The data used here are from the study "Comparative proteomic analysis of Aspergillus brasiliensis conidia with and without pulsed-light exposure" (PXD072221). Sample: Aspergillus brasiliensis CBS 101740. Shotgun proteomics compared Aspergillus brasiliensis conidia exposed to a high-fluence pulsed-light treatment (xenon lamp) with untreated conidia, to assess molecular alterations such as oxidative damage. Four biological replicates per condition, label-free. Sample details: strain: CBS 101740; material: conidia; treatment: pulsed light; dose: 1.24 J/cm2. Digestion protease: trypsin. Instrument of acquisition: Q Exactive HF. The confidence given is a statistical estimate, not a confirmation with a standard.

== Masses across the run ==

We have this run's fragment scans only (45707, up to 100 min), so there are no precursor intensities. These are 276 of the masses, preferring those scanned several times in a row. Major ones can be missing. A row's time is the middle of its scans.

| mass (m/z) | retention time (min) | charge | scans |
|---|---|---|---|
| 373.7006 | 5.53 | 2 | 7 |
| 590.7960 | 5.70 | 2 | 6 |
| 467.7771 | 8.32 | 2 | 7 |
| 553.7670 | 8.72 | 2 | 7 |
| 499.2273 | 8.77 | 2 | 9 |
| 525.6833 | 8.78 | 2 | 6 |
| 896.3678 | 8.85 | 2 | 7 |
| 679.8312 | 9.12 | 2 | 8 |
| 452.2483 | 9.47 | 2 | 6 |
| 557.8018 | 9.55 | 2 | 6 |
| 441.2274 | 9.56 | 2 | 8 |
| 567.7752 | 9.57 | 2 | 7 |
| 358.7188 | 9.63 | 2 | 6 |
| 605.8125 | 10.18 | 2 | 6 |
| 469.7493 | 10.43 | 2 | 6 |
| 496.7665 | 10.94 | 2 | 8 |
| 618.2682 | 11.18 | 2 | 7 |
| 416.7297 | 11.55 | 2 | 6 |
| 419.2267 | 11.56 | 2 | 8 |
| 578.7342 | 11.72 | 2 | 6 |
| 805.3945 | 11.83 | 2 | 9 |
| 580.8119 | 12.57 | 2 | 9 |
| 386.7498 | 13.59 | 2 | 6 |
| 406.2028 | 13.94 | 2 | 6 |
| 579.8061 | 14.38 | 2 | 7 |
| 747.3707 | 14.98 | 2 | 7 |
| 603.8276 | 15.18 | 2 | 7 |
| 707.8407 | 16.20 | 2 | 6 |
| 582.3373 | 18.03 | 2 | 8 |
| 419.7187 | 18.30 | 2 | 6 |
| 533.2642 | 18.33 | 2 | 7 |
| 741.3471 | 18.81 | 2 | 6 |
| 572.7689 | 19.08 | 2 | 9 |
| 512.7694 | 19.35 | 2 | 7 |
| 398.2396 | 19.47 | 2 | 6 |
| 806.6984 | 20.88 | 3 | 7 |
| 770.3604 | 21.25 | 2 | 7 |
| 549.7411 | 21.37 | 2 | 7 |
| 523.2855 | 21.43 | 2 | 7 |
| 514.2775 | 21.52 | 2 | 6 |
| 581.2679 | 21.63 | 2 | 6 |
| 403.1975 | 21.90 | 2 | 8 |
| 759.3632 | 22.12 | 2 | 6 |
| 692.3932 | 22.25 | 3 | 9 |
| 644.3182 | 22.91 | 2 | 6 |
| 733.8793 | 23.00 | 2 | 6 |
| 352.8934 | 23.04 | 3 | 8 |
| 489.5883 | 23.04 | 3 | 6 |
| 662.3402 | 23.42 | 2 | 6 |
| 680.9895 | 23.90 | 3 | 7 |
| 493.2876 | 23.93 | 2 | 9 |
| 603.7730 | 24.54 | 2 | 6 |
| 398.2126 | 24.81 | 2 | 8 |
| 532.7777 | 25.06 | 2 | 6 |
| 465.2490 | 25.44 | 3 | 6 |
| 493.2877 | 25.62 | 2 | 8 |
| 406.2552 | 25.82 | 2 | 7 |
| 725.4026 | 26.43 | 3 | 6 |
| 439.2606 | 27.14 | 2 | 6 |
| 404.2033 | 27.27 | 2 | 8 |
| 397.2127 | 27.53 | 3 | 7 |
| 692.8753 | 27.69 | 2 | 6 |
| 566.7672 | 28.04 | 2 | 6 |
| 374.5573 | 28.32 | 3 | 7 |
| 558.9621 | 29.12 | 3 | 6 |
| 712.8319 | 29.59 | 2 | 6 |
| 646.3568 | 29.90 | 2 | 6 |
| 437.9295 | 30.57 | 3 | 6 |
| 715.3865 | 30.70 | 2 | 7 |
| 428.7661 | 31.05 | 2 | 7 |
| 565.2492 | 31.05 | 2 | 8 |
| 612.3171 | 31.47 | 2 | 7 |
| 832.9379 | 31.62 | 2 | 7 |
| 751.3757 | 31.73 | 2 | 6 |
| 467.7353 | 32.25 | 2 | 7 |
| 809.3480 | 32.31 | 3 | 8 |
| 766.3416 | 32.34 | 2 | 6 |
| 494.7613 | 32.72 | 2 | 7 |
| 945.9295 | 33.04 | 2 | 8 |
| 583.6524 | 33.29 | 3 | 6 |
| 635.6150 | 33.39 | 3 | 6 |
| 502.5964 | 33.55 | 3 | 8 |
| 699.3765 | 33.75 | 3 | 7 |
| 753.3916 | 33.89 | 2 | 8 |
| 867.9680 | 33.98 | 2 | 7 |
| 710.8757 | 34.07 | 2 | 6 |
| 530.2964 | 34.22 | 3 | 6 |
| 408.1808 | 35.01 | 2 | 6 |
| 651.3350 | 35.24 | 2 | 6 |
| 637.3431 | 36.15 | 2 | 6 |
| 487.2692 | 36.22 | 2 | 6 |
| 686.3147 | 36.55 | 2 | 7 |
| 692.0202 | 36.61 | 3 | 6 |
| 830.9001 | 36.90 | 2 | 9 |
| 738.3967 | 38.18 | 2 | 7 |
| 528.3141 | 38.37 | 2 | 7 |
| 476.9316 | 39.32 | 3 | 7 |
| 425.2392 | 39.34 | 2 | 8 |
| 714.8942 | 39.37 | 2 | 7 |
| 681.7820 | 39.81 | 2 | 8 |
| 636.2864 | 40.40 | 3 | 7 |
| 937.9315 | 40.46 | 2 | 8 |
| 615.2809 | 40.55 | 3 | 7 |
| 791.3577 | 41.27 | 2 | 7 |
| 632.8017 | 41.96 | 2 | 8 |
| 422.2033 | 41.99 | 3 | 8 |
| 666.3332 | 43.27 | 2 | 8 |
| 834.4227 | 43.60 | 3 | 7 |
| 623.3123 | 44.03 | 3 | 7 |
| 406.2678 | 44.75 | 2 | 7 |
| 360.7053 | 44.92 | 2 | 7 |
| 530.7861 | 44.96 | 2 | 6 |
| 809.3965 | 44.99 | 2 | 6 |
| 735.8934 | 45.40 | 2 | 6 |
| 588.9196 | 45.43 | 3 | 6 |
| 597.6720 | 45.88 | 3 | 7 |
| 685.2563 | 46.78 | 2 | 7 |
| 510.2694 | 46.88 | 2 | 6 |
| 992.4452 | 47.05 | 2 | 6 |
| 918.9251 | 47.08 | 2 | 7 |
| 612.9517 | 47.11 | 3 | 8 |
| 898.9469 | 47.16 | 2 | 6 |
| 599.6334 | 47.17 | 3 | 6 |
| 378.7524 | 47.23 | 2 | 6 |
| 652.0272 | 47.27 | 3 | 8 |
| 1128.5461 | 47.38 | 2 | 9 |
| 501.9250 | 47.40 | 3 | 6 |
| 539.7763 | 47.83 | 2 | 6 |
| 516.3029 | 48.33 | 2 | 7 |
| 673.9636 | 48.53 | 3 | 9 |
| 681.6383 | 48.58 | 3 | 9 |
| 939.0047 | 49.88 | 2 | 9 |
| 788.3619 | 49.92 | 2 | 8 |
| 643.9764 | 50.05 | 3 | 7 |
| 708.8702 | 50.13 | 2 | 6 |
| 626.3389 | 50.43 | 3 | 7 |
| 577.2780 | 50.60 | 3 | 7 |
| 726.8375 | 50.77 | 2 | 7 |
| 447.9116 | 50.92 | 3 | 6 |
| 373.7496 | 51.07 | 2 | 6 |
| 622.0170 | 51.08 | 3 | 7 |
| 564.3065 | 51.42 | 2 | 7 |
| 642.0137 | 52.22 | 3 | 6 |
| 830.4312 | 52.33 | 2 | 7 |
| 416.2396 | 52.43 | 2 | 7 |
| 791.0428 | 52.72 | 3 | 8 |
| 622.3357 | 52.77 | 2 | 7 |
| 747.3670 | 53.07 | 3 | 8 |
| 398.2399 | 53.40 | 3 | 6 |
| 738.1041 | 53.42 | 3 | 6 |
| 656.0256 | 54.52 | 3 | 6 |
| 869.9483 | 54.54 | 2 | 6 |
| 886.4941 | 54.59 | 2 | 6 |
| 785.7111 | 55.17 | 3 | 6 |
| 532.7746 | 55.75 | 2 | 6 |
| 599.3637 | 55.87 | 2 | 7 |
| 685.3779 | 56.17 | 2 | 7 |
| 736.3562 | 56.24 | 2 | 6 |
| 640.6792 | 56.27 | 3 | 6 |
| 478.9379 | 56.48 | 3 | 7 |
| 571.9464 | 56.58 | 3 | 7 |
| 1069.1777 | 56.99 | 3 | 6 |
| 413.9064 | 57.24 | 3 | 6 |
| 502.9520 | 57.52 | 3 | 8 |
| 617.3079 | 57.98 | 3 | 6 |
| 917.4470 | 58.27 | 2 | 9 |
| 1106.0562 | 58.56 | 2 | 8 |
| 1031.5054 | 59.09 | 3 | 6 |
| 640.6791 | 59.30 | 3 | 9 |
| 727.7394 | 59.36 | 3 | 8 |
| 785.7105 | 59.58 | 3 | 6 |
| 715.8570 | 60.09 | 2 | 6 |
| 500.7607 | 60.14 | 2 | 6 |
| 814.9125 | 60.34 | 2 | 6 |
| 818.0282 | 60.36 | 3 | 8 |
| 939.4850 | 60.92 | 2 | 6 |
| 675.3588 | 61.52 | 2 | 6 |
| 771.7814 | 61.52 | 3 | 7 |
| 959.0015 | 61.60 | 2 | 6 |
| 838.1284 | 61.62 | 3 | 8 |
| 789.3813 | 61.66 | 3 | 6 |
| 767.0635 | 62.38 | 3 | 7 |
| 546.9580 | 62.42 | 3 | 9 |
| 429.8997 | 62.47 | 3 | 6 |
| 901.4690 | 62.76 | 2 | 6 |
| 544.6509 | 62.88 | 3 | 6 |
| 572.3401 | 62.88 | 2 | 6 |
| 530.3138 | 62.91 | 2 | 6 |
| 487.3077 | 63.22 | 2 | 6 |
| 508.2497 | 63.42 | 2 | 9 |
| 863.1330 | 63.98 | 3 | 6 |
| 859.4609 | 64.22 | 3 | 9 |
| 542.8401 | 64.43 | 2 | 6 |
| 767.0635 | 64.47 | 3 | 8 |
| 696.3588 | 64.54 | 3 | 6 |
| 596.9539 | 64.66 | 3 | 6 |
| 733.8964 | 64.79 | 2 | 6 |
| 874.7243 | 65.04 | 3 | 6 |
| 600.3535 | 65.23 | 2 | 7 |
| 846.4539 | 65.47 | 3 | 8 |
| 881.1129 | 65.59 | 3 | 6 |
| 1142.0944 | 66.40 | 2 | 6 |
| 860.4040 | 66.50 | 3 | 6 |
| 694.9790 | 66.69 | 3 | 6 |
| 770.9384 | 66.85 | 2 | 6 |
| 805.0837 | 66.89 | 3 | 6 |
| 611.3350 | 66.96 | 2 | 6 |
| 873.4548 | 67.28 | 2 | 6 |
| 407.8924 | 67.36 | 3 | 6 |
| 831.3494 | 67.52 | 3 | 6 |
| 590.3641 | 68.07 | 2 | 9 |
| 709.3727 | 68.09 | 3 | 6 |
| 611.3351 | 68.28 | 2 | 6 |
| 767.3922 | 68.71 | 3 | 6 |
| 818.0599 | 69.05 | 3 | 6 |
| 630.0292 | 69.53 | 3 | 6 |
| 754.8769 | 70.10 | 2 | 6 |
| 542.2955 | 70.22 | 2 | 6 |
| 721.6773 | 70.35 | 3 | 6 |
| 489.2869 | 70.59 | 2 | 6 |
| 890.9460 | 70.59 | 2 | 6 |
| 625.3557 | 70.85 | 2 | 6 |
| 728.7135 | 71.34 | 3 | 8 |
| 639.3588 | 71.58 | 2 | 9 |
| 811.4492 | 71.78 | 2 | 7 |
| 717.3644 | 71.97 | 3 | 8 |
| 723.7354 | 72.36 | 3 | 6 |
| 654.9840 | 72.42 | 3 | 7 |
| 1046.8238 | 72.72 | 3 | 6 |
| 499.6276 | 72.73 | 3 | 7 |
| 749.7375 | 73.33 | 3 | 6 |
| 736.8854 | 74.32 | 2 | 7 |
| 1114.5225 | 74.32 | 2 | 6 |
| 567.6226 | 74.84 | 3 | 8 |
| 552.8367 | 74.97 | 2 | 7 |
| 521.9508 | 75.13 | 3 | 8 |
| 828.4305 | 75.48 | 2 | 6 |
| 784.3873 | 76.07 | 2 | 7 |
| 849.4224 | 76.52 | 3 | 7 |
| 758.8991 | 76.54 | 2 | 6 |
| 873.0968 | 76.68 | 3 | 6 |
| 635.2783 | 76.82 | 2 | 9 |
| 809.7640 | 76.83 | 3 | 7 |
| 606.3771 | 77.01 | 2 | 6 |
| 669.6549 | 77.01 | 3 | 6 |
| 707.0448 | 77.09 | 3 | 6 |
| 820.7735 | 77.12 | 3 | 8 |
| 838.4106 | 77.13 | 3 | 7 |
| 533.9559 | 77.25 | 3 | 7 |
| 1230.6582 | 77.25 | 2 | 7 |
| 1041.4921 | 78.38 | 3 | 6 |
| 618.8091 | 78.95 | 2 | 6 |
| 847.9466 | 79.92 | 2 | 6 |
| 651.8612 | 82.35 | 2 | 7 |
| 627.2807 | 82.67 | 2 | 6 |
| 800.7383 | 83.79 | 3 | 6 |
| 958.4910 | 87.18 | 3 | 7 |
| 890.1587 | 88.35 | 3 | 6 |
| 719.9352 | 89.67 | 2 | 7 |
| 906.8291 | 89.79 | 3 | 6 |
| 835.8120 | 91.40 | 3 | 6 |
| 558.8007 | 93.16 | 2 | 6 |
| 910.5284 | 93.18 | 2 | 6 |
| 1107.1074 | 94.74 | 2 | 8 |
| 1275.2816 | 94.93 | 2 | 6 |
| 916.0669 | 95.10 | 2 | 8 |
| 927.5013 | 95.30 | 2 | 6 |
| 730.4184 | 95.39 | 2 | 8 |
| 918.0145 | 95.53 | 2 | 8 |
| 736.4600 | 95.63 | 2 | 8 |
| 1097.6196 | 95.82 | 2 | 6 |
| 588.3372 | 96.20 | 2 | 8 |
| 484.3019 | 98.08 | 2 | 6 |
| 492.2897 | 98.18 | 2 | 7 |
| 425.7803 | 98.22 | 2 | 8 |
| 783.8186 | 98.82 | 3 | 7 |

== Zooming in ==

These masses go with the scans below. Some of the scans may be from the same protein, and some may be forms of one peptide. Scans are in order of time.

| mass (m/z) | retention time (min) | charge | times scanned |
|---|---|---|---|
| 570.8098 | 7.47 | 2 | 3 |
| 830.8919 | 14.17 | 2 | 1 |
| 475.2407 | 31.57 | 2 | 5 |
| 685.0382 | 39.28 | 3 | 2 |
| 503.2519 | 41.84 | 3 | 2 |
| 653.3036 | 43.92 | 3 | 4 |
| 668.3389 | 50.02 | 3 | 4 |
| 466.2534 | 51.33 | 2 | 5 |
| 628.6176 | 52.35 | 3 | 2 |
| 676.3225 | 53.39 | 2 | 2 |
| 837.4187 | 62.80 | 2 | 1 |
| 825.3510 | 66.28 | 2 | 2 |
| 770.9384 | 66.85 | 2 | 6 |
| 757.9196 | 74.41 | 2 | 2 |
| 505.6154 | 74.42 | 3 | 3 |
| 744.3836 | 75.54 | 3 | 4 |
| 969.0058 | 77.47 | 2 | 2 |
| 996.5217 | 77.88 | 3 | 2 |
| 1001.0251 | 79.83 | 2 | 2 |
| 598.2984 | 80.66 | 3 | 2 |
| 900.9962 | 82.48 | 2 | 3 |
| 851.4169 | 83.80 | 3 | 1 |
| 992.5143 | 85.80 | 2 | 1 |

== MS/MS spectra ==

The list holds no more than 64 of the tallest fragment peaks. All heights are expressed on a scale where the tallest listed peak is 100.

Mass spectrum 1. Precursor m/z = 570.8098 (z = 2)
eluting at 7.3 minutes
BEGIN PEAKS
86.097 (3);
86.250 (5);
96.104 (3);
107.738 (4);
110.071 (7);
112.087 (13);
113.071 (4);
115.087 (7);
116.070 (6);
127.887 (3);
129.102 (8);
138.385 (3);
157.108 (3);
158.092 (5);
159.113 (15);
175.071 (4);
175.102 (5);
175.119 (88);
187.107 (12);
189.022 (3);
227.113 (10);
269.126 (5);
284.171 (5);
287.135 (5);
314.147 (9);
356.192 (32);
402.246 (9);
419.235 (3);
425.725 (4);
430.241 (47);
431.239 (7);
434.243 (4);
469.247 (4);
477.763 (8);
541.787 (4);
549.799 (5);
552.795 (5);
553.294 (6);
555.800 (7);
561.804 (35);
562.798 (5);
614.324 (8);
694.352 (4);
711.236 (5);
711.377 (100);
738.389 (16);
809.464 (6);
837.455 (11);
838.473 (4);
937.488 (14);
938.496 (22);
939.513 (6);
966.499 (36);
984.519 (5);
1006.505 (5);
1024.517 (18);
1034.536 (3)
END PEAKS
ID: VSSRPPNVER
Assignment confidence: 0.99
Assigned peaks:
BEGIN PEAKS
86.097 (3) <unassigned>;
86.250 (5) <unassigned>;
96.104 (3) <unassigned>;
107.738 (4) <unassigned>;
110.071 (7) <unassigned>;
112.087 (13) <R-NH3 immonium>;
113.071 (4) <unassigned>;
115.087 (7) <unassigned>;
116.070 (6) <unassigned>;
127.887 (3) <unassigned>;
129.102 (8) <unassigned>;
138.385 (3) <unassigned>;
157.108 (3) <y1-H2O>;
158.092 (5) <y1-NH3>;
159.113 (15) <a2>;
175.071 (4) <int. SS>;
175.102 (5) <unassigned>;
175.119 (88) <y1>;
187.107 (12) <b2>;
189.022 (3) <unassigned>;
227.113 (10) <unassigned>;
269.126 (5) <unassigned>;
284.171 (5) <unassigned>;
287.135 (5) <y2-NH3>;
314.147 (9) <unassigned>;
356.192 (32) <y6²⁺>;
402.246 (9) <a4>;
419.235 (3) <b8²⁺>;
425.725 (4) <y7-NH3²⁺>;
430.241 (47) <b4>;
431.239 (7) <unassigned>;
434.243 (4) <y7²⁺>;
469.247 (4) <y8-NH3²⁺>;
477.763 (8) <y8²⁺>;
541.787 (4) <unassigned>;
549.799 (5) <unassigned>;
552.795 (5) <unassigned>;
553.294 (6) <unassigned>;
555.800 (7) <unassigned>;
561.804 (35) <precursor-H2O²⁺>;
562.798 (5) <unassigned>;
614.324 (8) <y5>;
694.352 (4) <y6-NH3>;
711.236 (5) <unassigned>;
711.377 (100) <y6>;
738.389 (16) <b7>;
809.464 (6) <a8>;
837.455 (11) <b8>;
838.473 (4) <unassigned>;
937.488 (14) <y8-NH3>;
938.496 (22) <unassigned>;
939.513 (6) <unassigned>;
966.499 (36) <b9>;
984.519 (5) <unassigned>;
1006.505 (5) <unassigned>;
1024.517 (18) <y9-NH3>;
1034.536 (3) <unassigned>
END PEAKS

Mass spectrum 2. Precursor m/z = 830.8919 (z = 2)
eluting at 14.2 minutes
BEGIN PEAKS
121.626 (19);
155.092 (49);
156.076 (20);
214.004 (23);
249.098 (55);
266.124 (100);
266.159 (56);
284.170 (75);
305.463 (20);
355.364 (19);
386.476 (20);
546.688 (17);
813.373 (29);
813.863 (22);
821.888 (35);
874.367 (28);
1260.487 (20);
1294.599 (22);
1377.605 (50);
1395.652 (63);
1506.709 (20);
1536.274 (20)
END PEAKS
ID: not identified

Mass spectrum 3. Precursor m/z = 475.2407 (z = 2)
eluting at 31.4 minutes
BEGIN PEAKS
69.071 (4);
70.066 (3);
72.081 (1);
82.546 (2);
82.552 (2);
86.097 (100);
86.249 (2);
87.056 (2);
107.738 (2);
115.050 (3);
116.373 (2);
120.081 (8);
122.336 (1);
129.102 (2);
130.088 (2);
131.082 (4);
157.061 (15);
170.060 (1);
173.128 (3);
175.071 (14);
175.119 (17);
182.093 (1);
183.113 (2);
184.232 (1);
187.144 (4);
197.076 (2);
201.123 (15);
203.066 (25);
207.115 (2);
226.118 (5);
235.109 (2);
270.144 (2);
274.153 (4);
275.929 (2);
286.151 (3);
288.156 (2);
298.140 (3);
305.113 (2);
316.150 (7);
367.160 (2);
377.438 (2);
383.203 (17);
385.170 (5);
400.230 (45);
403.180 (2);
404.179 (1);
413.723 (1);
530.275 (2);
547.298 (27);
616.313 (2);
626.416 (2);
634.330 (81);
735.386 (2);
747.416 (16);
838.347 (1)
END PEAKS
ID: SDISFPQR
Assignment confidence: 0.99
Assigned peaks:
BEGIN PEAKS
69.071 (4) <unassigned>;
70.066 (3) <P immonium>;
72.081 (1) <unassigned>;
82.546 (2) <unassigned>;
82.552 (2) <unassigned>;
86.097 (100) <L/I immonium>;
86.249 (2) <unassigned>;
87.056 (2) <unassigned>;
107.738 (2) <unassigned>;
115.050 (3) <unassigned>;
116.373 (2) <unassigned>;
120.081 (8) <F immonium>;
122.336 (1) <unassigned>;
129.102 (2) <unassigned>;
130.088 (2) <unassigned>;
131.082 (4) <unassigned>;
157.061 (15) <unassigned>;
170.060 (1) <unassigned>;
173.128 (3) <int. IS-CO>;
175.071 (14) <a2>;
175.119 (17) <y1>;
182.093 (1) <unassigned>;
183.113 (2) <int. IS-H2O>;
184.232 (1) <unassigned>;
187.144 (4) <unassigned>;
197.076 (2) <unassigned>;
201.123 (15) <int. IS>;
203.066 (25) <b2>;
207.115 (2) <int. SF-CO>;
226.118 (5) <int. PQ>;
235.109 (2) <int. SF>;
270.144 (2) <unassigned>;
274.153 (4) <y4²⁺>;
275.929 (2) <unassigned>;
286.151 (3) <y2-NH3>;
288.156 (2) <a3>;
298.140 (3) <b3-H2O>;
305.113 (2) <unassigned>;
316.150 (7) <b3>;
367.160 (2) <unassigned>;
377.438 (2) <unassigned>;
383.203 (17) <y3-NH3>;
385.170 (5) <b4-H2O>;
400.230 (45) <y3>;
403.180 (2) <b4>;
404.179 (1) <unassigned>;
413.723 (1) <unassigned>;
530.275 (2) <y4-NH3>;
547.298 (27) <y4>;
616.313 (2) <y5-H2O>;
626.416 (2) <unassigned>;
634.330 (81) <y5>;
735.386 (2) <unassigned>;
747.416 (16) <y6>;
838.347 (1) <unassigned>
END PEAKS

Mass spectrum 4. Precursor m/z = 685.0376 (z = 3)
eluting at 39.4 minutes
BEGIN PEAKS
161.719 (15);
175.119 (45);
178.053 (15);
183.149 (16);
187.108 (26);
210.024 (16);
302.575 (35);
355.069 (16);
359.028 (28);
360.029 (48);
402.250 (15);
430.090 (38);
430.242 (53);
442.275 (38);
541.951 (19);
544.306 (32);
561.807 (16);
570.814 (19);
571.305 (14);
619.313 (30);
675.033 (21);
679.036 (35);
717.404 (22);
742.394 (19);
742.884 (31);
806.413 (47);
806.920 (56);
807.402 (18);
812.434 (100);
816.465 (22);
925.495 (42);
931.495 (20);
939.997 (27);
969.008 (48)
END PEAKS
Compared with scan 1, the neutral mass is about 912.49 Da heavier. Recurring here: scan 1's b2, b4 and y1. Moved by the same mass, divided by the ion's charge: scan 1's y6²⁺ to 812.434 (y14²⁺ here).
ID: VSSRPPNVERDVFQPLGR
Assignment confidence: 0.99
Assigned peaks:
BEGIN PEAKS
161.719 (15) <unassigned>;
175.119 (45) <y1>;
178.053 (15) <unassigned>;
183.149 (16) <unassigned>;
187.108 (26) <b2>;
210.024 (16) <unassigned>;
302.575 (35) <unassigned>;
355.069 (16) <unassigned>;
359.028 (28) <unassigned>;
360.029 (48) <unassigned>;
402.250 (15) <unassigned>;
430.090 (38) <unassigned>;
430.242 (53) <b4>;
442.275 (38) <y4>;
541.951 (19) <unassigned>;
544.306 (32) <y9²⁺>;
561.807 (16) <b10²⁺>;
570.814 (19) <unassigned>;
571.305 (14) <unassigned>;
619.313 (30) <b11²⁺>;
675.033 (21) <unassigned>;
679.036 (35) <precursor-H2O³⁺>;
717.404 (22) <y6>;
742.394 (19) <b13²⁺>;
742.884 (31) <unassigned>;
806.413 (47) <b14²⁺>;
806.920 (56) <b14²⁺ 13C>;
807.402 (18) <unassigned>;
812.434 (100) <y14²⁺>;
816.465 (22) <y7>;
925.495 (42) <y16-NH3²⁺>;
931.495 (20) <y8>;
939.997 (27) <b17²⁺>;
969.008 (48) <y17-NH3²⁺>
END PEAKS

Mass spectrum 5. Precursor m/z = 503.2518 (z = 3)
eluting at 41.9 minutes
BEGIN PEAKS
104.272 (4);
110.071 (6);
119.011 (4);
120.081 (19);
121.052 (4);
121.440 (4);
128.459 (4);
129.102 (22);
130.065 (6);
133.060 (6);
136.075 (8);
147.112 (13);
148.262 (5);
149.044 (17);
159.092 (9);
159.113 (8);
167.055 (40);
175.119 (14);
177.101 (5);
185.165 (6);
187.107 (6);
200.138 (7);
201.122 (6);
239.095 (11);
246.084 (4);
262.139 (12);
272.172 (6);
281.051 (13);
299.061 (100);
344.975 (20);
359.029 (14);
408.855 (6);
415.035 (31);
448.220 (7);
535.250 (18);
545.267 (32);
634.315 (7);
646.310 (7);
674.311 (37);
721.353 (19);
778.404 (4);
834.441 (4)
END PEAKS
ID: RSVSDEISVSWDK
Assignment confidence: 0.99
Assigned peaks:
BEGIN PEAKS
104.272 (4) <unassigned>;
110.071 (6) <unassigned>;
119.011 (4) <unassigned>;
120.081 (19) <unassigned>;
121.052 (4) <unassigned>;
121.440 (4) <unassigned>;
128.459 (4) <unassigned>;
129.102 (22) <y1-H2O>;
130.065 (6) <unassigned>;
133.060 (6) <unassigned>;
136.075 (8) <unassigned>;
147.112 (13) <y1>;
148.262 (5) <unassigned>;
149.044 (17) <unassigned>;
159.092 (9) <W immonium>;
159.113 (8) <unassigned>;
167.055 (40) <unassigned>;
175.119 (14) <unassigned>;
177.101 (5) <unassigned>;
185.165 (6) <unassigned>;
187.107 (6) <unassigned>;
200.138 (7) <unassigned>;
201.122 (6) <unassigned>;
239.095 (11) <unassigned>;
246.084 (4) <unassigned>;
262.139 (12) <y2>;
272.172 (6) <unassigned>;
281.051 (13) <unassigned>;
299.061 (100) <unassigned>;
344.975 (20) <unassigned>;
359.029 (14) <unassigned>;
408.855 (6) <unassigned>;
415.035 (31) <unassigned>;
448.220 (7) <y3>;
535.250 (18) <y4>;
545.267 (32) <b5>;
634.315 (7) <y5>;
646.310 (7) <a6>;
674.311 (37) <b6>;
721.353 (19) <y6>;
778.404 (4) <unassigned>;
834.441 (4) <y7>
END PEAKS

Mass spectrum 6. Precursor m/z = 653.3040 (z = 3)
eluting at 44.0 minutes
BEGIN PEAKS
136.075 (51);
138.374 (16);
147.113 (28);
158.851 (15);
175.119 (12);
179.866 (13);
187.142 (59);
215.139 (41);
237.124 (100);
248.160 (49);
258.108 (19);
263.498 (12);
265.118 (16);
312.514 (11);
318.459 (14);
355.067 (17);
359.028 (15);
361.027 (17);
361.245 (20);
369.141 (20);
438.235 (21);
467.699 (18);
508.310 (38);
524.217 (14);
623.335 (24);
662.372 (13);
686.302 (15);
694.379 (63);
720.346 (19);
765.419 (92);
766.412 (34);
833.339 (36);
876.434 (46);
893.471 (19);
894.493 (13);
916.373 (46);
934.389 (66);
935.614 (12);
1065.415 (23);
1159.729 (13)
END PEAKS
ID: TYGAHSSETMQAADFLTK
Assignment confidence: 0.99
Assigned peaks:
BEGIN PEAKS
136.075 (51) <Y immonium>;
138.374 (16) <unassigned>;
147.113 (28) <y1>;
158.851 (15) <unassigned>;
175.119 (12) <unassigned>;
179.866 (13) <unassigned>;
187.142 (59) <int. LT-CO>;
215.139 (41) <int. LT>;
237.124 (100) <a2>;
248.160 (49) <y2>;
258.108 (19) <int. AAD>;
263.498 (12) <unassigned>;
265.118 (16) <b2>;
312.514 (11) <unassigned>;
318.459 (14) <unassigned>;
355.067 (17) <unassigned>;
359.028 (15) <unassigned>;
361.027 (17) <unassigned>;
361.245 (20) <y3>;
369.141 (20) <unassigned>;
438.235 (21) <y8-H2O²⁺>;
467.699 (18) <b9²⁺>;
508.310 (38) <y4>;
524.217 (14) <b10-H2O²⁺>;
623.335 (24) <y5>;
662.372 (13) <unassigned>;
686.302 (15) <unassigned>;
694.379 (63) <y6>;
720.346 (19) <unassigned>;
765.419 (92) <y7>;
766.412 (34) <unassigned>;
833.339 (36) <b8>;
876.434 (46) <y8-NH3>;
893.471 (19) <y8>;
894.493 (13) <unassigned>;
916.373 (46) <b9-H2O>;
934.389 (66) <b9>;
935.614 (12) <unassigned>;
1065.415 (23) <b10>;
1159.729 (13) <unassigned>
END PEAKS

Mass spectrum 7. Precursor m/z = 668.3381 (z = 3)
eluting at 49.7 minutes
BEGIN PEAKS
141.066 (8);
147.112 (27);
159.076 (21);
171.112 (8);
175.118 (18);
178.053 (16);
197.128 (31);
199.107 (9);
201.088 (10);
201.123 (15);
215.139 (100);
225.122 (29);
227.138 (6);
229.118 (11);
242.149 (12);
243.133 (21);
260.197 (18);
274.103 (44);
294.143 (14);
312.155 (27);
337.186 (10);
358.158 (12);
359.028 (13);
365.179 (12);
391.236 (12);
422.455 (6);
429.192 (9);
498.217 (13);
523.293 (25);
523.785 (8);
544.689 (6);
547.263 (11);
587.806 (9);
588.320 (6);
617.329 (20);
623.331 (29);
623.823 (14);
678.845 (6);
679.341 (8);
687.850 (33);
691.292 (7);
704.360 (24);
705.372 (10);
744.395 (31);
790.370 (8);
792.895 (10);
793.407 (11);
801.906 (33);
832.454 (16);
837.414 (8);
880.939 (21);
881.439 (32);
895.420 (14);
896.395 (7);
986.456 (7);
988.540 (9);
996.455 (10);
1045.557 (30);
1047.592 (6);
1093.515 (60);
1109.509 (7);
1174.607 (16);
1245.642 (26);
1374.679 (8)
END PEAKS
ID: ELSADLEAEGGVKSPEMLK
Assignment confidence: 0.99
Assigned peaks:
BEGIN PEAKS
141.066 (8) <int. SA-H2O>;
147.112 (27) <y1>;
159.076 (21) <int. SA>;
171.112 (8) <unassigned>;
175.118 (18) <unassigned>;
178.053 (16) <unassigned>;
197.128 (31) <unassigned>;
199.107 (9) <unassigned>;
201.088 (10) <int. EA>;
201.123 (15) <int. LS>;
215.139 (100) <a2>;
225.122 (29) <b2-H2O>;
227.138 (6) <unassigned>;
229.118 (11) <int. DL>;
242.149 (12) <unassigned>;
243.133 (21) <b2>;
260.197 (18) <y2>;
274.103 (44) <int. SAD>;
294.143 (14) <unassigned>;
312.155 (27) <b3-H2O>;
337.186 (10) <unassigned>;
358.158 (12) <int. DLE>;
359.028 (13) <unassigned>;
365.179 (12) <unassigned>;
391.236 (12) <y3>;
422.455 (6) <unassigned>;
429.192 (9) <unassigned>;
498.217 (13) <b5-H2O>;
523.293 (25) <y10²⁺>;
523.785 (8) <unassigned>;
544.689 (6) <unassigned>;
547.263 (11) <unassigned>;
587.806 (9) <y11²⁺>;
588.320 (6) <unassigned>;
617.329 (20) <y5>;
623.331 (29) <y12²⁺>;
623.823 (14) <unassigned>;
678.845 (6) <y13-H2O²⁺>;
679.341 (8) <y13-NH3²⁺>;
687.850 (33) <y13²⁺>;
691.292 (7) <unassigned>;
704.360 (24) <y6>;
705.372 (10) <unassigned>;
744.395 (31) <y14²⁺>;
790.370 (8) <unassigned>;
792.895 (10) <y15-H2O²⁺>;
793.407 (11) <y15-NH3²⁺>;
801.906 (33) <y15²⁺>;
832.454 (16) <y7>;
837.414 (8) <y16²⁺>;
880.939 (21) <y17²⁺>;
881.439 (32) <y17²⁺ 13C>;
895.420 (14) <unassigned>;
896.395 (7) <unassigned>;
986.456 (7) <unassigned>;
988.540 (9) <y9>;
996.455 (10) <unassigned>;
1045.557 (30) <y10>;
1047.592 (6) <unassigned>;
1093.515 (60) <unassigned>;
1109.509 (7) <unassigned>;
1174.607 (16) <y11>;
1245.642 (26) <y12>;
1374.679 (8) <y13>
END PEAKS

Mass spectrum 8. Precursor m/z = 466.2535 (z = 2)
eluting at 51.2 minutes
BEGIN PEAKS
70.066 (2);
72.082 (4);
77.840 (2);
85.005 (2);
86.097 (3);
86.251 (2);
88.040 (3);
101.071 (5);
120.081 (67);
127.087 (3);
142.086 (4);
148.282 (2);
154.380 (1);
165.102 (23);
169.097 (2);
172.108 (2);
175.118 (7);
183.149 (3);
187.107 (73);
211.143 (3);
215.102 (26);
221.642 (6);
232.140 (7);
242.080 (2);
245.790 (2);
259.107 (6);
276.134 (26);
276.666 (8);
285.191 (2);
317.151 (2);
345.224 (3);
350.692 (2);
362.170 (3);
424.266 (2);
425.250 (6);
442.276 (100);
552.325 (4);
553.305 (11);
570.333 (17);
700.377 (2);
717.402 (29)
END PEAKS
Compared with scan 4, this peptide measures about 1121.60 Da lighter. Shared peaks include that scan's y1, y4 and y6.
ID: DVFQPLGR
Assignment confidence: 0.99
Assigned peaks:
BEGIN PEAKS
70.066 (2) <P immonium>;
72.082 (4) <V immonium>;
77.840 (2) <unassigned>;
85.005 (2) <unassigned>;
86.097 (3) <L/I immonium>;
86.251 (2) <unassigned>;
88.040 (3) <a1>;
101.071 (5) <Q immonium>;
120.081 (67) <F immonium>;
127.087 (3) <unassigned>;
142.086 (4) <unassigned>;
148.282 (2) <unassigned>;
154.380 (1) <unassigned>;
165.102 (23) <unassigned>;
169.097 (2) <unassigned>;
172.108 (2) <unassigned>;
175.118 (7) <y1>;
183.149 (3) <int. PL-CO>;
187.107 (73) <a2>;
211.143 (3) <int. PL>;
215.102 (26) <b2>;
221.642 (6) <y4²⁺>;
232.140 (7) <y2>;
242.080 (2) <unassigned>;
245.790 (2) <unassigned>;
259.107 (6) <unassigned>;
276.134 (26) <int. FQ>;
276.666 (8) <unassigned>;
285.191 (2) <unassigned>;
317.151 (2) <unassigned>;
345.224 (3) <y3>;
350.692 (2) <y6-NH3²⁺>;
362.170 (3) <b3>;
424.266 (2) <y4-H2O>;
425.250 (6) <y4-NH3>;
442.276 (100) <y4>;
552.325 (4) <unassigned>;
553.305 (11) <y5-NH3>;
570.333 (17) <y5>;
700.377 (2) <unassigned>;
717.402 (29) <y6>
END PEAKS

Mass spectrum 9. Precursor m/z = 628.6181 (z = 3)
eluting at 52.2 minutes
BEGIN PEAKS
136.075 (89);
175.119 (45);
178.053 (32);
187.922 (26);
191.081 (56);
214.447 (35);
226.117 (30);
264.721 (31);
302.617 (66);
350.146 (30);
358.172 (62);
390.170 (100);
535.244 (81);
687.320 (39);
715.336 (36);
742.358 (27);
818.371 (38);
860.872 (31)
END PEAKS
ID: YWLSHMLSSPM[Oxidation]ASSDR
Assignment confidence: 0.90
Assigned peaks:
BEGIN PEAKS
136.075 (89) <Y immonium>;
175.119 (45) <y1>;
178.053 (32) <unassigned>;
187.922 (26) <unassigned>;
191.081 (56) <unassigned>;
214.447 (35) <unassigned>;
226.117 (30) <unassigned>;
264.721 (31) <unassigned>;
302.617 (66) <unassigned>;
350.146 (30) <b2>;
358.172 (62) <y7-CH4SO²⁺>;
390.170 (100) <y7²⁺>;
535.244 (81) <y5>;
687.320 (39) <b5>;
715.336 (36) <y7-CH4SO>;
742.358 (27) <unassigned>;
818.371 (38) <b6>;
860.872 (31) <y15²⁺>
END PEAKS

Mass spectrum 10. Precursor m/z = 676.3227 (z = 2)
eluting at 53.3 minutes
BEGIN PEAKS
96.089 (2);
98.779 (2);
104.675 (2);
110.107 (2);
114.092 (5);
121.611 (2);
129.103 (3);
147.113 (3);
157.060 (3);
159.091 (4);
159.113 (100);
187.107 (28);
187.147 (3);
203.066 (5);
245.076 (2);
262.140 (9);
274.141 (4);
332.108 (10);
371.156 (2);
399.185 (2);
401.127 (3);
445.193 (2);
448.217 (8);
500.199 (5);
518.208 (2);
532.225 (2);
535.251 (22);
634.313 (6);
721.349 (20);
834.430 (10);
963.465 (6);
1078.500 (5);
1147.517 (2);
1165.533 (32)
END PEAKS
Compared with scan 5, the neutral mass is about 156.10 Da lighter. Shared peaks include that scan's y1, y2, y3, y4, y5, y6 and y7. Moved by the same mass: that scan's b6 to 518.208 (b5 here).
ID: SVSDEISVSWDK
Assignment confidence: 0.99
Assigned peaks:
BEGIN PEAKS
96.089 (2) <unassigned>;
98.779 (2) <unassigned>;
104.675 (2) <unassigned>;
110.107 (2) <unassigned>;
114.092 (5) <unassigned>;
121.611 (2) <unassigned>;
129.103 (3) <y1-H2O>;
147.113 (3) <y1>;
157.060 (3) <unassigned>;
159.091 (4) <W immonium>;
159.113 (100) <a2>;
187.107 (28) <b2>;
187.147 (3) <unassigned>;
203.066 (5) <int. SD>;
245.076 (2) <int. DE>;
262.140 (9) <y2>;
274.141 (4) <b3>;
332.108 (10) <int. SDE>;
371.156 (2) <b4-H2O>;
399.185 (2) <unassigned>;
401.127 (3) <unassigned>;
445.193 (2) <int. SDEI>;
448.217 (8) <y3>;
500.199 (5) <b5-H2O>;
518.208 (2) <b5>;
532.225 (2) <unassigned>;
535.251 (22) <y4>;
634.313 (6) <y5>;
721.349 (20) <y6>;
834.430 (10) <y7>;
963.465 (6) <y8>;
1078.500 (5) <y9>;
1147.517 (2) <y10-H2O>;
1165.533 (32) <y10>
END PEAKS

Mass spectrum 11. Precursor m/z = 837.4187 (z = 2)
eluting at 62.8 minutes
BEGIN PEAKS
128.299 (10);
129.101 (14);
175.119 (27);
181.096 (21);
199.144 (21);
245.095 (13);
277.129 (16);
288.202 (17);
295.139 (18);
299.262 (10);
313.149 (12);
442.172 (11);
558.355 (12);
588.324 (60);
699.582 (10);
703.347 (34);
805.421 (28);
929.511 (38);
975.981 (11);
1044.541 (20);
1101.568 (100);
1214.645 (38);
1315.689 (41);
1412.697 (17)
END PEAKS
ID: M[Oxidation]PNTLGDLIDYHLR
Assignment confidence: 0.99
Assigned peaks:
BEGIN PEAKS
128.299 (10) <unassigned>;
129.101 (14) <unassigned>;
175.119 (27) <y1>;
181.096 (21) <b2-CH4SO>;
199.144 (21) <unassigned>;
245.095 (13) <b2>;
277.129 (16) <unassigned>;
288.202 (17) <y2>;
295.139 (18) <b3-CH4SO>;
299.262 (10) <unassigned>;
313.149 (12) <int. PNT>;
442.172 (11) <b4-H2O>;
558.355 (12) <unassigned>;
588.324 (60) <y4>;
699.582 (10) <unassigned>;
703.347 (34) <y5>;
805.421 (28) <precursor-CH4SO²⁺>;
929.511 (38) <y7>;
975.981 (11) <unassigned>;
1044.541 (20) <y8>;
1101.568 (100) <y9>;
1214.645 (38) <y10>;
1315.689 (41) <y11>;
1412.697 (17) <y12-NH3>
END PEAKS

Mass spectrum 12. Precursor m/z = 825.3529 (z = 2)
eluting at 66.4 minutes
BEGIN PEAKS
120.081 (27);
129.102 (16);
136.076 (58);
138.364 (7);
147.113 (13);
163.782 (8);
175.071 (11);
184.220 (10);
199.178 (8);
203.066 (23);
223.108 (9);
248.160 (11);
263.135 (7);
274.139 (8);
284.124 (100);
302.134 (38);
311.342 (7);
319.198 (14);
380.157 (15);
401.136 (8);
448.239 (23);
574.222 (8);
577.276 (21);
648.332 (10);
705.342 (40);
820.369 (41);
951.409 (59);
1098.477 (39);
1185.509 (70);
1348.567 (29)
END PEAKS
ID: DSVYSFMDGAEEATK
Assignment confidence: 0.99
Assigned peaks:
BEGIN PEAKS
120.081 (27) <F immonium>;
129.102 (16) <y1-H2O>;
136.076 (58) <Y immonium>;
138.364 (7) <unassigned>;
147.113 (13) <y1>;
163.782 (8) <unassigned>;
175.071 (11) <a2>;
184.220 (10) <unassigned>;
199.178 (8) <unassigned>;
203.066 (23) <b2>;
223.108 (9) <unassigned>;
248.160 (11) <y2>;
263.135 (7) <unassigned>;
274.139 (8) <a3>;
284.124 (100) <b3-H2O>;
302.134 (38) <b3>;
311.342 (7) <unassigned>;
319.198 (14) <y3>;
380.157 (15) <unassigned>;
401.136 (8) <unassigned>;
448.239 (23) <y4>;
574.222 (8) <unassigned>;
577.276 (21) <y5>;
648.332 (10) <unassigned>;
705.342 (40) <y7>;
820.369 (41) <y8>;
951.409 (59) <y9>;
1098.477 (39) <y10>;
1185.509 (70) <y11>;
1348.567 (29) <y12>
END PEAKS

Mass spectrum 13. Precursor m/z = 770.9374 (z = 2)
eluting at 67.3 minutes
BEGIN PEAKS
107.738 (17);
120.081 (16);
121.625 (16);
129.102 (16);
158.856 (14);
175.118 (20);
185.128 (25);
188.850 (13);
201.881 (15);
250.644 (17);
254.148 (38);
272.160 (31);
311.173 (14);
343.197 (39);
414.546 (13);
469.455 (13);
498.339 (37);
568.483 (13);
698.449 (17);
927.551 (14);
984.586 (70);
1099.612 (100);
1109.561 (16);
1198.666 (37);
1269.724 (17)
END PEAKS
ID: GTLAVN[Deamidated]GGTASLPILR
Assignment confidence: 0.99
Assigned peaks:
BEGIN PEAKS
107.738 (17) <unassigned>;
120.081 (16) <unassigned>;
121.625 (16) <unassigned>;
129.102 (16) <unassigned>;
158.856 (14) <unassigned>;
175.118 (20) <y1>;
185.128 (25) <int. LA>;
188.850 (13) <unassigned>;
201.881 (15) <unassigned>;
250.644 (17) <unassigned>;
254.148 (38) <b3-H2O>;
272.160 (31) <b3>;
311.173 (14) <unassigned>;
343.197 (39) <b4>;
414.546 (13) <unassigned>;
469.455 (13) <unassigned>;
498.339 (37) <y4>;
568.483 (13) <unassigned>;
698.449 (17) <y6>;
927.551 (14) <y9>;
984.586 (70) <y10>;
1099.612 (100) <y11>;
1109.561 (16) <unassigned>;
1198.666 (37) <y12>;
1269.724 (17) <y13>
END PEAKS

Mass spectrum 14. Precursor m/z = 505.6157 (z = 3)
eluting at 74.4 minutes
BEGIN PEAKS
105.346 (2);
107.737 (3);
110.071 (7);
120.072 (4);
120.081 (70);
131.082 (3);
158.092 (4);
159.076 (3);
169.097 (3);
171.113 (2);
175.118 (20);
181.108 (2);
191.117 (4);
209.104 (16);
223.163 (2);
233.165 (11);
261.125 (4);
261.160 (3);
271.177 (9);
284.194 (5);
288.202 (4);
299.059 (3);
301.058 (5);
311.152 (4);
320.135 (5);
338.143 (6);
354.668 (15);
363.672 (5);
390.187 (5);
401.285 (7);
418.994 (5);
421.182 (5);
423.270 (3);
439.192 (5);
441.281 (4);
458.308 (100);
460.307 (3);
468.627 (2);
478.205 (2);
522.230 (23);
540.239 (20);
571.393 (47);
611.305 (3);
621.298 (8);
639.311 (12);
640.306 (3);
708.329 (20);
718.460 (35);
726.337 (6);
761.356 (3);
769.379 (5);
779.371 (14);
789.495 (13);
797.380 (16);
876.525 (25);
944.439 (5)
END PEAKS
ID: HAETTVSAFLGLLR
Assignment confidence: 0.99
Assigned peaks:
BEGIN PEAKS
105.346 (2) <unassigned>;
107.737 (3) <unassigned>;
110.071 (7) <H immonium>;
120.072 (4) <unassigned>;
120.081 (70) <F immonium>;
131.082 (3) <int. SA-CO>;
158.092 (4) <y1-NH3>;
159.076 (3) <int. SA>;
169.097 (3) <unassigned>;
171.113 (2) <int. LG>;
175.118 (20) <y1>;
181.108 (2) <a2>;
191.117 (4) <unassigned>;
209.104 (16) <b2>;
223.163 (2) <unassigned>;
233.165 (11) <int. FL-CO>;
261.125 (4) <unassigned>;
261.160 (3) <int. FL>;
271.177 (9) <y2-NH3>;
284.194 (5) <int. LGL>;
288.202 (4) <y2>;
299.059 (3) <unassigned>;
301.058 (5) <unassigned>;
311.152 (4) <b6-H2O²⁺>;
320.135 (5) <b3-H2O>;
338.143 (6) <b3>;
354.668 (15) <b7-H2O²⁺>;
363.672 (5) <b7²⁺>;
390.187 (5) <b8-H2O²⁺>;
401.285 (7) <y3>;
418.994 (5) <unassigned>;
421.182 (5) <b4-H2O>;
423.270 (3) <unassigned>;
439.192 (5) <b4>;
441.281 (4) <y4-NH3>;
458.308 (100) <y4>;
460.307 (3) <unassigned>;
468.627 (2) <unassigned>;
478.205 (2) <unassigned>;
522.230 (23) <b5-H2O>;
540.239 (20) <b5>;
571.393 (47) <y5>;
611.305 (3) <unassigned>;
621.298 (8) <b6-H2O>;
639.311 (12) <b6>;
640.306 (3) <unassigned>;
708.329 (20) <b7-H2O>;
718.460 (35) <y6>;
726.337 (6) <b7>;
761.356 (3) <unassigned>;
769.379 (5) <a8>;
779.371 (14) <b8-H2O>;
789.495 (13) <y7>;
797.380 (16) <b8>;
876.525 (25) <y8>;
944.439 (5) <b9>
END PEAKS

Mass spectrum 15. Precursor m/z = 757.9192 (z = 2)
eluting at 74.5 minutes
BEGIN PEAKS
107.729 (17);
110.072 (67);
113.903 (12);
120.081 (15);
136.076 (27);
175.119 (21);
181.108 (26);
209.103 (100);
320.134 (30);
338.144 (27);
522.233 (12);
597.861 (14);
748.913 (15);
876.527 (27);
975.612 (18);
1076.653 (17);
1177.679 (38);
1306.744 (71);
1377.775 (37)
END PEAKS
Same neutral mass as scan 14, at another charge and at about the same time. Recurring here: scan 14's b2, b3, y1 and y8.
ID: HAETTVSAFLGLLR
Assignment confidence: 0.99
Assigned peaks:
BEGIN PEAKS
107.729 (17) <unassigned>;
110.072 (67) <H immonium>;
113.903 (12) <unassigned>;
120.081 (15) <F immonium>;
136.076 (27) <unassigned>;
175.119 (21) <y1>;
181.108 (26) <a2>;
209.103 (100) <b2>;
320.134 (30) <b3-H2O>;
338.144 (27) <b3>;
522.233 (12) <b5-H2O>;
597.861 (14) <unassigned>;
748.913 (15) <precursor-H2O²⁺>;
876.527 (27) <y8>;
975.612 (18) <y9>;
1076.653 (17) <y10>;
1177.679 (38) <y11>;
1306.744 (71) <y12>;
1377.775 (37) <y13>
END PEAKS

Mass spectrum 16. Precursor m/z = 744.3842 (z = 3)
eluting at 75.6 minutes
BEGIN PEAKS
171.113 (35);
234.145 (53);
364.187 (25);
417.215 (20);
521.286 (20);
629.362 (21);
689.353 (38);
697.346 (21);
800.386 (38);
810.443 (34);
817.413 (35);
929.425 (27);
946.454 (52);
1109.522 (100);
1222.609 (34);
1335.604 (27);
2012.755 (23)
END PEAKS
ID: VAYSLYLAQLYEQNNQVSK
Assignment confidence: 0.99
Assigned peaks:
BEGIN PEAKS
171.113 (35) <b2>;
234.145 (53) <y2>;
364.187 (25) <int. YSL>;
417.215 (20) <unassigned>;
521.286 (20) <unassigned>;
629.362 (21) <unassigned>;
689.353 (38) <y6>;
697.346 (21) <b6>;
800.386 (38) <y7-NH3>;
810.443 (34) <b7>;
817.413 (35) <y7>;
929.425 (27) <y8-NH3>;
946.454 (52) <y8>;
1109.522 (100) <y9>;
1222.609 (34) <y10>;
1335.604 (27) <unassigned>;
2012.755 (23) <unassigned>
END PEAKS

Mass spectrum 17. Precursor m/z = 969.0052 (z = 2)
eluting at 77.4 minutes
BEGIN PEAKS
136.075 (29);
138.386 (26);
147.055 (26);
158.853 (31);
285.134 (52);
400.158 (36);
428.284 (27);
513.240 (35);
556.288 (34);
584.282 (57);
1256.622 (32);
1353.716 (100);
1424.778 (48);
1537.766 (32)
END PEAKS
ID: HFDIAPPDELALELAGTK
Assignment confidence: 0.60
Assigned peaks:
BEGIN PEAKS
136.075 (29) <unassigned>;
138.386 (26) <unassigned>;
147.055 (26) <unassigned>;
158.853 (31) <unassigned>;
285.134 (52) <b2>;
400.158 (36) <b3>;
428.284 (27) <unassigned>;
513.240 (35) <b4>;
556.288 (34) <a5>;
584.282 (57) <b5>;
1256.622 (32) <unassigned>;
1353.716 (100) <y13>;
1424.778 (48) <y14>;
1537.766 (32) <unassigned>
END PEAKS

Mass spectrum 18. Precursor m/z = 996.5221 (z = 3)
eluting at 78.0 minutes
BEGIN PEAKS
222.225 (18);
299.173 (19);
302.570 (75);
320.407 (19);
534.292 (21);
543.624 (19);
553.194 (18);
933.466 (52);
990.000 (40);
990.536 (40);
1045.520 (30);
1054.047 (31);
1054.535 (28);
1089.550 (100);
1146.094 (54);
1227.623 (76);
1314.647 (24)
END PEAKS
ID: VAYSLYLAQLYEQNNQVSKAETVLSR
Assignment confidence: 0.60
Assigned peaks:
BEGIN PEAKS
222.225 (18) <unassigned>;
299.173 (19) <unassigned>;
302.570 (75) <unassigned>;
320.407 (19) <unassigned>;
534.292 (21) <b5>;
543.624 (19) <unassigned>;
553.194 (18) <unassigned>;
933.466 (52) <y16²⁺>;
990.000 (40) <y17²⁺>;
990.536 (40) <y9>;
1045.520 (30) <y18-NH3²⁺>;
1054.047 (31) <y18²⁺>;
1054.535 (28) <unassigned>;
1089.550 (100) <y19²⁺>;
1146.094 (54) <y20²⁺>;
1227.623 (76) <y21²⁺>;
1314.647 (24) <unassigned>
END PEAKS

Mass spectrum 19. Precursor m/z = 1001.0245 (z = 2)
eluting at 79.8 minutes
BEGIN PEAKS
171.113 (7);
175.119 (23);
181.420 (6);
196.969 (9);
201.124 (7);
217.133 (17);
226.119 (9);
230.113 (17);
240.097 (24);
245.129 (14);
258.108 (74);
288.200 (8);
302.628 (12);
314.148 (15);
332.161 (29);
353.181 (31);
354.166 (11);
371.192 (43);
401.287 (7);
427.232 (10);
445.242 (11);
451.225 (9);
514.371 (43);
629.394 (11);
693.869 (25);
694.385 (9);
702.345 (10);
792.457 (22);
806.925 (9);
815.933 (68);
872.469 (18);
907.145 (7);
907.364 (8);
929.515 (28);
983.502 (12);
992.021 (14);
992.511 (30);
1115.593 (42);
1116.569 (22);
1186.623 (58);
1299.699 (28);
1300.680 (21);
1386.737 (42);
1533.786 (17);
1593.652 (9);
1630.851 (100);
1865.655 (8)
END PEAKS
ID: QELPFSLADAHYDLLIR
Assignment confidence: 0.99
Assigned peaks:
BEGIN PEAKS
171.113 (7) <unassigned>;
175.119 (23) <y1>;
181.420 (6) <unassigned>;
196.969 (9) <unassigned>;
201.124 (7) <int. SL>;
217.133 (17) <int. PF-CO>;
226.119 (9) <unassigned>;
230.113 (17) <a2>;
240.097 (24) <b2-H2O>;
245.129 (14) <int. PF>;
258.108 (74) <b2>;
288.200 (8) <y2>;
302.628 (12) <unassigned>;
314.148 (15) <int. PFS-H2O>;
332.161 (29) <int. PFS>;
353.181 (31) <b3-H2O>;
354.166 (11) <b3-NH3>;
371.192 (43) <b3>;
401.287 (7) <y3>;
427.232 (10) <unassigned>;
445.242 (11) <int. LPFS>;
451.225 (9) <b4-NH3>;
514.371 (43) <y4>;
629.394 (11) <y5>;
693.869 (25) <y12²⁺>;
694.385 (9) <unassigned>;
702.345 (10) <b6>;
792.457 (22) <y6>;
806.925 (9) <y14-H2O²⁺>;
815.933 (68) <y14²⁺>;
872.469 (18) <y15²⁺>;
907.145 (7) <unassigned>;
907.364 (8) <unassigned>;
929.515 (28) <y7>;
983.502 (12) <b9-H2O>;
992.021 (14) <precursor-H2O²⁺>;
992.511 (30) <precursor-NH3²⁺>;
1115.593 (42) <y9>;
1116.569 (22) <unassigned>;
1186.623 (58) <y10>;
1299.699 (28) <y11>;
1300.680 (21) <unassigned>;
1386.737 (42) <y12>;
1533.786 (17) <y13>;
1593.652 (9) <unassigned>;
1630.851 (100) <y14>;
1865.655 (8) <unassigned>
END PEAKS

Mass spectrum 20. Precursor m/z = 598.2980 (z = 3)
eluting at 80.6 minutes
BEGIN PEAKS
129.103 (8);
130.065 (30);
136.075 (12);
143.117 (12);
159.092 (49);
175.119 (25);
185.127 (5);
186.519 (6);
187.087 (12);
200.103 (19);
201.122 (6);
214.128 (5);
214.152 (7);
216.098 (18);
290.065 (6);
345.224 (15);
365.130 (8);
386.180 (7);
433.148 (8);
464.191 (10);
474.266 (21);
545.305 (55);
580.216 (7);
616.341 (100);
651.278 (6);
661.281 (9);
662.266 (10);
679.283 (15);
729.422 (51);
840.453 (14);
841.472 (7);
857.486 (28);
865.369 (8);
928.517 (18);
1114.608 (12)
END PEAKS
ID: SQGC[Carbamidomethyl]FVWAQLAAEAVR
Assignment confidence: 0.99
Assigned peaks:
BEGIN PEAKS
129.103 (8) <unassigned>;
130.065 (30) <unassigned>;
136.075 (12) <unassigned>;
143.117 (12) <unassigned>;
159.092 (49) <W immonium>;
175.119 (25) <y1>;
185.127 (5) <int. LA>;
186.519 (6) <unassigned>;
187.087 (12) <unassigned>;
200.103 (19) <int. AQ>;
201.122 (6) <unassigned>;
214.128 (5) <unassigned>;
214.152 (7) <unassigned>;
216.098 (18) <b2>;
290.065 (6) <unassigned>;
345.224 (15) <y3>;
365.130 (8) <int. GC[Carbamidomethyl]F>;
386.180 (7) <int. WAQ>;
433.148 (8) <b4>;
464.191 (10) <unassigned>;
474.266 (21) <y4>;
545.305 (55) <y5>;
580.216 (7) <b5>;
616.341 (100) <y6>;
651.278 (6) <unassigned>;
661.281 (9) <b6-H2O>;
662.266 (10) <b6-NH3>;
679.283 (15) <b6>;
729.422 (51) <y7>;
840.453 (14) <y8-NH3>;
841.472 (7) <unassigned>;
857.486 (28) <y8>;
865.369 (8) <b7>;
928.517 (18) <y9>;
1114.608 (12) <y10>
END PEAKS

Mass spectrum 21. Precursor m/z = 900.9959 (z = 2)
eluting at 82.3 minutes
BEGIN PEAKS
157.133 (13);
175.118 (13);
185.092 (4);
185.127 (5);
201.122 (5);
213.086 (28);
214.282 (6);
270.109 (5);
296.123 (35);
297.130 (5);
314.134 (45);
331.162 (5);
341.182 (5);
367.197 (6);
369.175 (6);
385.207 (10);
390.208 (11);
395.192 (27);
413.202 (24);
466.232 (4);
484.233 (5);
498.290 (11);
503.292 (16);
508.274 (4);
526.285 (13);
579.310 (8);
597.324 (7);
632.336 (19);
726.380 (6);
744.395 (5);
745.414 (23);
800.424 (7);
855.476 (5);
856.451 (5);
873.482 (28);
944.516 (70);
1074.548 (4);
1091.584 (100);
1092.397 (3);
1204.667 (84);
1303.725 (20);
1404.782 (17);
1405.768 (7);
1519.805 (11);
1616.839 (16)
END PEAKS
ID: ALPDTVLFAQLELTNR
Assignment confidence: 0.99
Assigned peaks:
BEGIN PEAKS
157.133 (13) <a2>;
175.118 (13) <y1>;
185.092 (4) <int. PD-CO>;
185.127 (5) <b2>;
201.122 (5) <int. TV>;
213.086 (28) <int. PD>;
214.282 (6) <unassigned>;
270.109 (5) <unassigned>;
296.123 (35) <int. PDT-H2O>;
297.130 (5) <unassigned>;
314.134 (45) <int. PDT>;
331.162 (5) <unassigned>;
341.182 (5) <unassigned>;
367.197 (6) <unassigned>;
369.175 (6) <unassigned>;
385.207 (10) <unassigned>;
390.208 (11) <y3>;
395.192 (27) <unassigned>;
413.202 (24) <int. PDTV>;
466.232 (4) <unassigned>;
484.233 (5) <unassigned>;
498.290 (11) <unassigned>;
503.292 (16) <y4>;
508.274 (4) <unassigned>;
526.285 (13) <int. PDTVL>;
579.310 (8) <b6-H2O>;
597.324 (7) <b6>;
632.336 (19) <y5>;
726.380 (6) <unassigned>;
744.395 (5) <unassigned>;
745.414 (23) <y6>;
800.424 (7) <y14-NH3²⁺>;
855.476 (5) <y7-H2O>;
856.451 (5) <y7-NH3>;
873.482 (28) <y7>;
944.516 (70) <y8>;
1074.548 (4) <y9-NH3>;
1091.584 (100) <y9>;
1092.397 (3) <unassigned>;
1204.667 (84) <y10>;
1303.725 (20) <y11>;
1404.782 (17) <y12>;
1405.768 (7) <unassigned>;
1519.805 (11) <y13>;
1616.839 (16) <y14>
END PEAKS

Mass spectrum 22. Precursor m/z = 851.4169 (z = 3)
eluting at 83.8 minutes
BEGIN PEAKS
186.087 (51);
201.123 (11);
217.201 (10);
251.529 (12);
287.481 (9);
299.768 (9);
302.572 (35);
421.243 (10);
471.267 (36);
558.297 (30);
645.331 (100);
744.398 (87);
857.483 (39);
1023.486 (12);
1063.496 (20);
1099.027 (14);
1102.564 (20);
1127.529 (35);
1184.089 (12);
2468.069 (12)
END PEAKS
ID: GQLGASNTITQDLENMLVSSPAAGR + a sodium ion in place of a proton (+21.982 Da) (site open)
Assignment confidence: 0.40
Assigned peaks:
BEGIN PEAKS
186.087 (51) <b2>;
201.123 (11) <unassigned>;
217.201 (10) <unassigned>;
251.529 (12) <unassigned>;
287.481 (9) <unassigned>;
299.768 (9) <unassigned>;
302.572 (35) <unassigned>;
421.243 (10) <unassigned>;
471.267 (36) <y5>;
558.297 (30) <y6>;
645.331 (100) <y7>;
744.398 (87) <y8>;
857.483 (39) <y9>;
1023.486 (12) <unassigned>;
1063.496 (20) <unassigned>;
1099.027 (14) <y21²⁺>;
1102.564 (20) <y11>;
1127.529 (35) <y22²⁺>;
1184.089 (12) <y23²⁺>;
2468.069 (12) <unassigned>
END PEAKS

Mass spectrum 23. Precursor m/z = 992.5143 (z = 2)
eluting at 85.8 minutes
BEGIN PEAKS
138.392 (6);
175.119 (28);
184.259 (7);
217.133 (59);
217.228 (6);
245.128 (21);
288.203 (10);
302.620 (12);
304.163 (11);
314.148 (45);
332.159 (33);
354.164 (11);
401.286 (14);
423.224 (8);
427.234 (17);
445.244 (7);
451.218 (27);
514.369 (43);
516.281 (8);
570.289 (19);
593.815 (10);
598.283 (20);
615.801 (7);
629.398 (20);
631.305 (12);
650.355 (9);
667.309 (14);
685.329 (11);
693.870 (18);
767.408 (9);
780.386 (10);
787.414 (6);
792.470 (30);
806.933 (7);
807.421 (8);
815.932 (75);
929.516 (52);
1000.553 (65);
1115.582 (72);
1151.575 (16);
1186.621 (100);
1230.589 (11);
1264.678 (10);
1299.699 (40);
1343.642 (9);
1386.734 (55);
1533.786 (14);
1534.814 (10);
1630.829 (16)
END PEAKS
Relative to scan 19, the neutral mass is about 17.02 Da lighter. Shared peaks include that scan's y7, y9, y10, y11, y12, y12²⁺, y13 and y14²⁺. Shifted by that mass: scan 19's b3 to 354.164.
ID: [Gln->pyro-Glu]-QELPFSLADAHYDLLIR
Assignment confidence: 0.99
Assigned peaks:
BEGIN PEAKS
138.392 (6) <unassigned>;
175.119 (28) <y1>;
184.259 (7) <unassigned>;
217.133 (59) <int. PF-CO>;
217.228 (6) <unassigned>;
245.128 (21) <int. PF>;
288.203 (10) <y2>;
302.620 (12) <unassigned>;
304.163 (11) <unassigned>;
314.148 (45) <int. PFS-H2O>;
332.159 (33) <int. PFS>;
354.164 (11) <b3>;
401.286 (14) <y3>;
423.224 (8) <a4>;
427.234 (17) <unassigned>;
445.244 (7) <int. LPFS>;
451.218 (27) <b4>;
514.369 (43) <y4>;
516.281 (8) <int. PFSLA>;
570.289 (19) <a5>;
593.815 (10) <y10²⁺>;
598.283 (20) <b5>;
615.801 (7) <unassigned>;
629.398 (20) <y5>;
631.305 (12) <int. PFSLAD>;
650.355 (9) <y11²⁺>;
667.309 (14) <b6-H2O>;
685.329 (11) <unassigned>;
693.870 (18) <y12²⁺>;
767.408 (9) <y13²⁺>;
780.386 (10) <b7-H2O>;
787.414 (6) <unassigned>;
792.470 (30) <y6>;
806.933 (7) <y14-H2O²⁺>;
807.421 (8) <y14-NH3²⁺>;
815.932 (75) <y14²⁺>;
929.516 (52) <y7>;
1000.553 (65) <y8>;
1115.582 (72) <y9>;
1151.575 (16) <unassigned>;
1186.621 (100) <y10>;
1230.589 (11) <unassigned>;
1264.678 (10) <unassigned>;
1299.699 (40) <y11>;
1343.642 (9) <unassigned>;
1386.734 (55) <y12>;
1533.786 (14) <y13>;
1534.814 (10) <unassigned>;
1630.829 (16) <unassigned>
END PEAKS

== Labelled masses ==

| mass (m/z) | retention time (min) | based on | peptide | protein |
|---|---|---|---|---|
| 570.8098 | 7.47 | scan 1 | VSSRPPNVER | Nephrocystin 3-like N-terminal domain-containing protein (A0A1L9U5M6) |
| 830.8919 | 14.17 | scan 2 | unknown | - |
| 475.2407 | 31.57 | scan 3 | SDISFPQR | Nephrocystin 3-like N-terminal domain-containing protein (A0A1L9U5M6) |
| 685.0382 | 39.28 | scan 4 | VSSRPPNVERDVFQPLGR | Nephrocystin 3-like N-terminal domain-containing protein (A0A1L9U5M6) |
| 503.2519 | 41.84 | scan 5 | RSVSDEISVSWDK | Nephrocystin 3-like N-terminal domain-containing protein (A0A1L9U5M6) |
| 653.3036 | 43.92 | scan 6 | TYGAHSSETMQAADFLTK | Nephrocystin 3-like N-terminal domain-containing protein (A0A1L9U5M6) |
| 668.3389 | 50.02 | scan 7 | ELSADLEAEGGVKSPEMLK | Nephrocystin 3-like N-terminal domain-containing protein (A0A1L9U5M6) |
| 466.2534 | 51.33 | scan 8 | DVFQPLGR | Nephrocystin 3-like N-terminal domain-containing protein (A0A1L9U5M6) |
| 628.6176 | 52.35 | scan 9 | YWLSHMLSSPM[Oxidation]ASSDR | Nephrocystin 3-like N-terminal domain-containing protein (A0A1L9U5M6) |
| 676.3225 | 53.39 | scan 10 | SVSDEISVSWDK | Nephrocystin 3-like N-terminal domain-containing protein (A0A1L9U5M6) |
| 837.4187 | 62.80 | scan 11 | M[Oxidation]PNTLGDLIDYHLR | Nephrocystin 3-like N-terminal domain-containing protein (A0A1L9U5M6) |
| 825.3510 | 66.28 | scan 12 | DSVYSFMDGAEEATK | Nephrocystin 3-like N-terminal domain-containing protein (A0A1L9U5M6) |
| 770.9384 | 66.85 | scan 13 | GTLAVN[Deamidated]GGTASLPILR | Nephrocystin 3-like N-terminal domain-containing protein (A0A1L9U5M6) |
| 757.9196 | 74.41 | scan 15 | HAETTVSAFLGLLR | Nephrocystin 3-like N-terminal domain-containing protein (A0A1L9U5M6) |
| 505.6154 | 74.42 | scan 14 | HAETTVSAFLGLLR | Nephrocystin 3-like N-terminal domain-containing protein (A0A1L9U5M6) |
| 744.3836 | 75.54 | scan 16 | VAYSLYLAQLYEQNNQVSK | Nephrocystin 3-like N-terminal domain-containing protein (A0A1L9U5M6) |
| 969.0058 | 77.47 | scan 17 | HFDIAPPDELALELAGTK (uncertain) | Nephrocystin 3-like N-terminal domain-containing protein (A0A1L9U5M6), if the peptide is right |
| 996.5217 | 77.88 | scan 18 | VAYSLYLAQLYEQNNQVSKAETVLSR (uncertain) | Nephrocystin 3-like N-terminal domain-containing protein (A0A1L9U5M6), if the peptide is right |
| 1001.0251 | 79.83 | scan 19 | QELPFSLADAHYDLLIR | Nephrocystin 3-like N-terminal domain-containing protein (A0A1L9U5M6) |
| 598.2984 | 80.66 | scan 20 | SQGC[Carbamidomethyl]FVWAQLAAEAVR | Nephrocystin 3-like N-terminal domain-containing protein (A0A1L9U5M6) |
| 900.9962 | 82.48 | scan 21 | ALPDTVLFAQLELTNR | Nephrocystin 3-like N-terminal domain-containing protein (A0A1L9U5M6) |
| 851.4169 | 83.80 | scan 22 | GQLGASNTITQDLENMLVSSPAAGR, carrying a sodium ion in place of a proton (+21.982 Da) at an undetermined site (only a guess) | Nephrocystin 3-like N-terminal domain-containing protein (A0A1L9U5M6), if the peptide is right |
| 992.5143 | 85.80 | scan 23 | [Gln->pyro-Glu]-QELPFSLADAHYDLLIR | Nephrocystin 3-like N-terminal domain-containing protein (A0A1L9U5M6) |

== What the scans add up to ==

- Scans 1, 3, 4, 5, 6, 7, 8, 9, 10, 11, 12, 13, 14, 15, 16, 19, 20, 21 and 23: 17 peptides of Nephrocystin 3-like N-terminal domain-containing protein (ASPBRDRAFT_162737, A0A1L9U5M6). These scans cover residues 8-23, 92-106, 400-413, 490-505, 520-533, 574-591, 619-635, 642-654, 676-691, 702-717, 826-833, 867-884, 918-936 and 988-1006 of its 2001 residues. Scans 17, 18 and 22 may belong here too.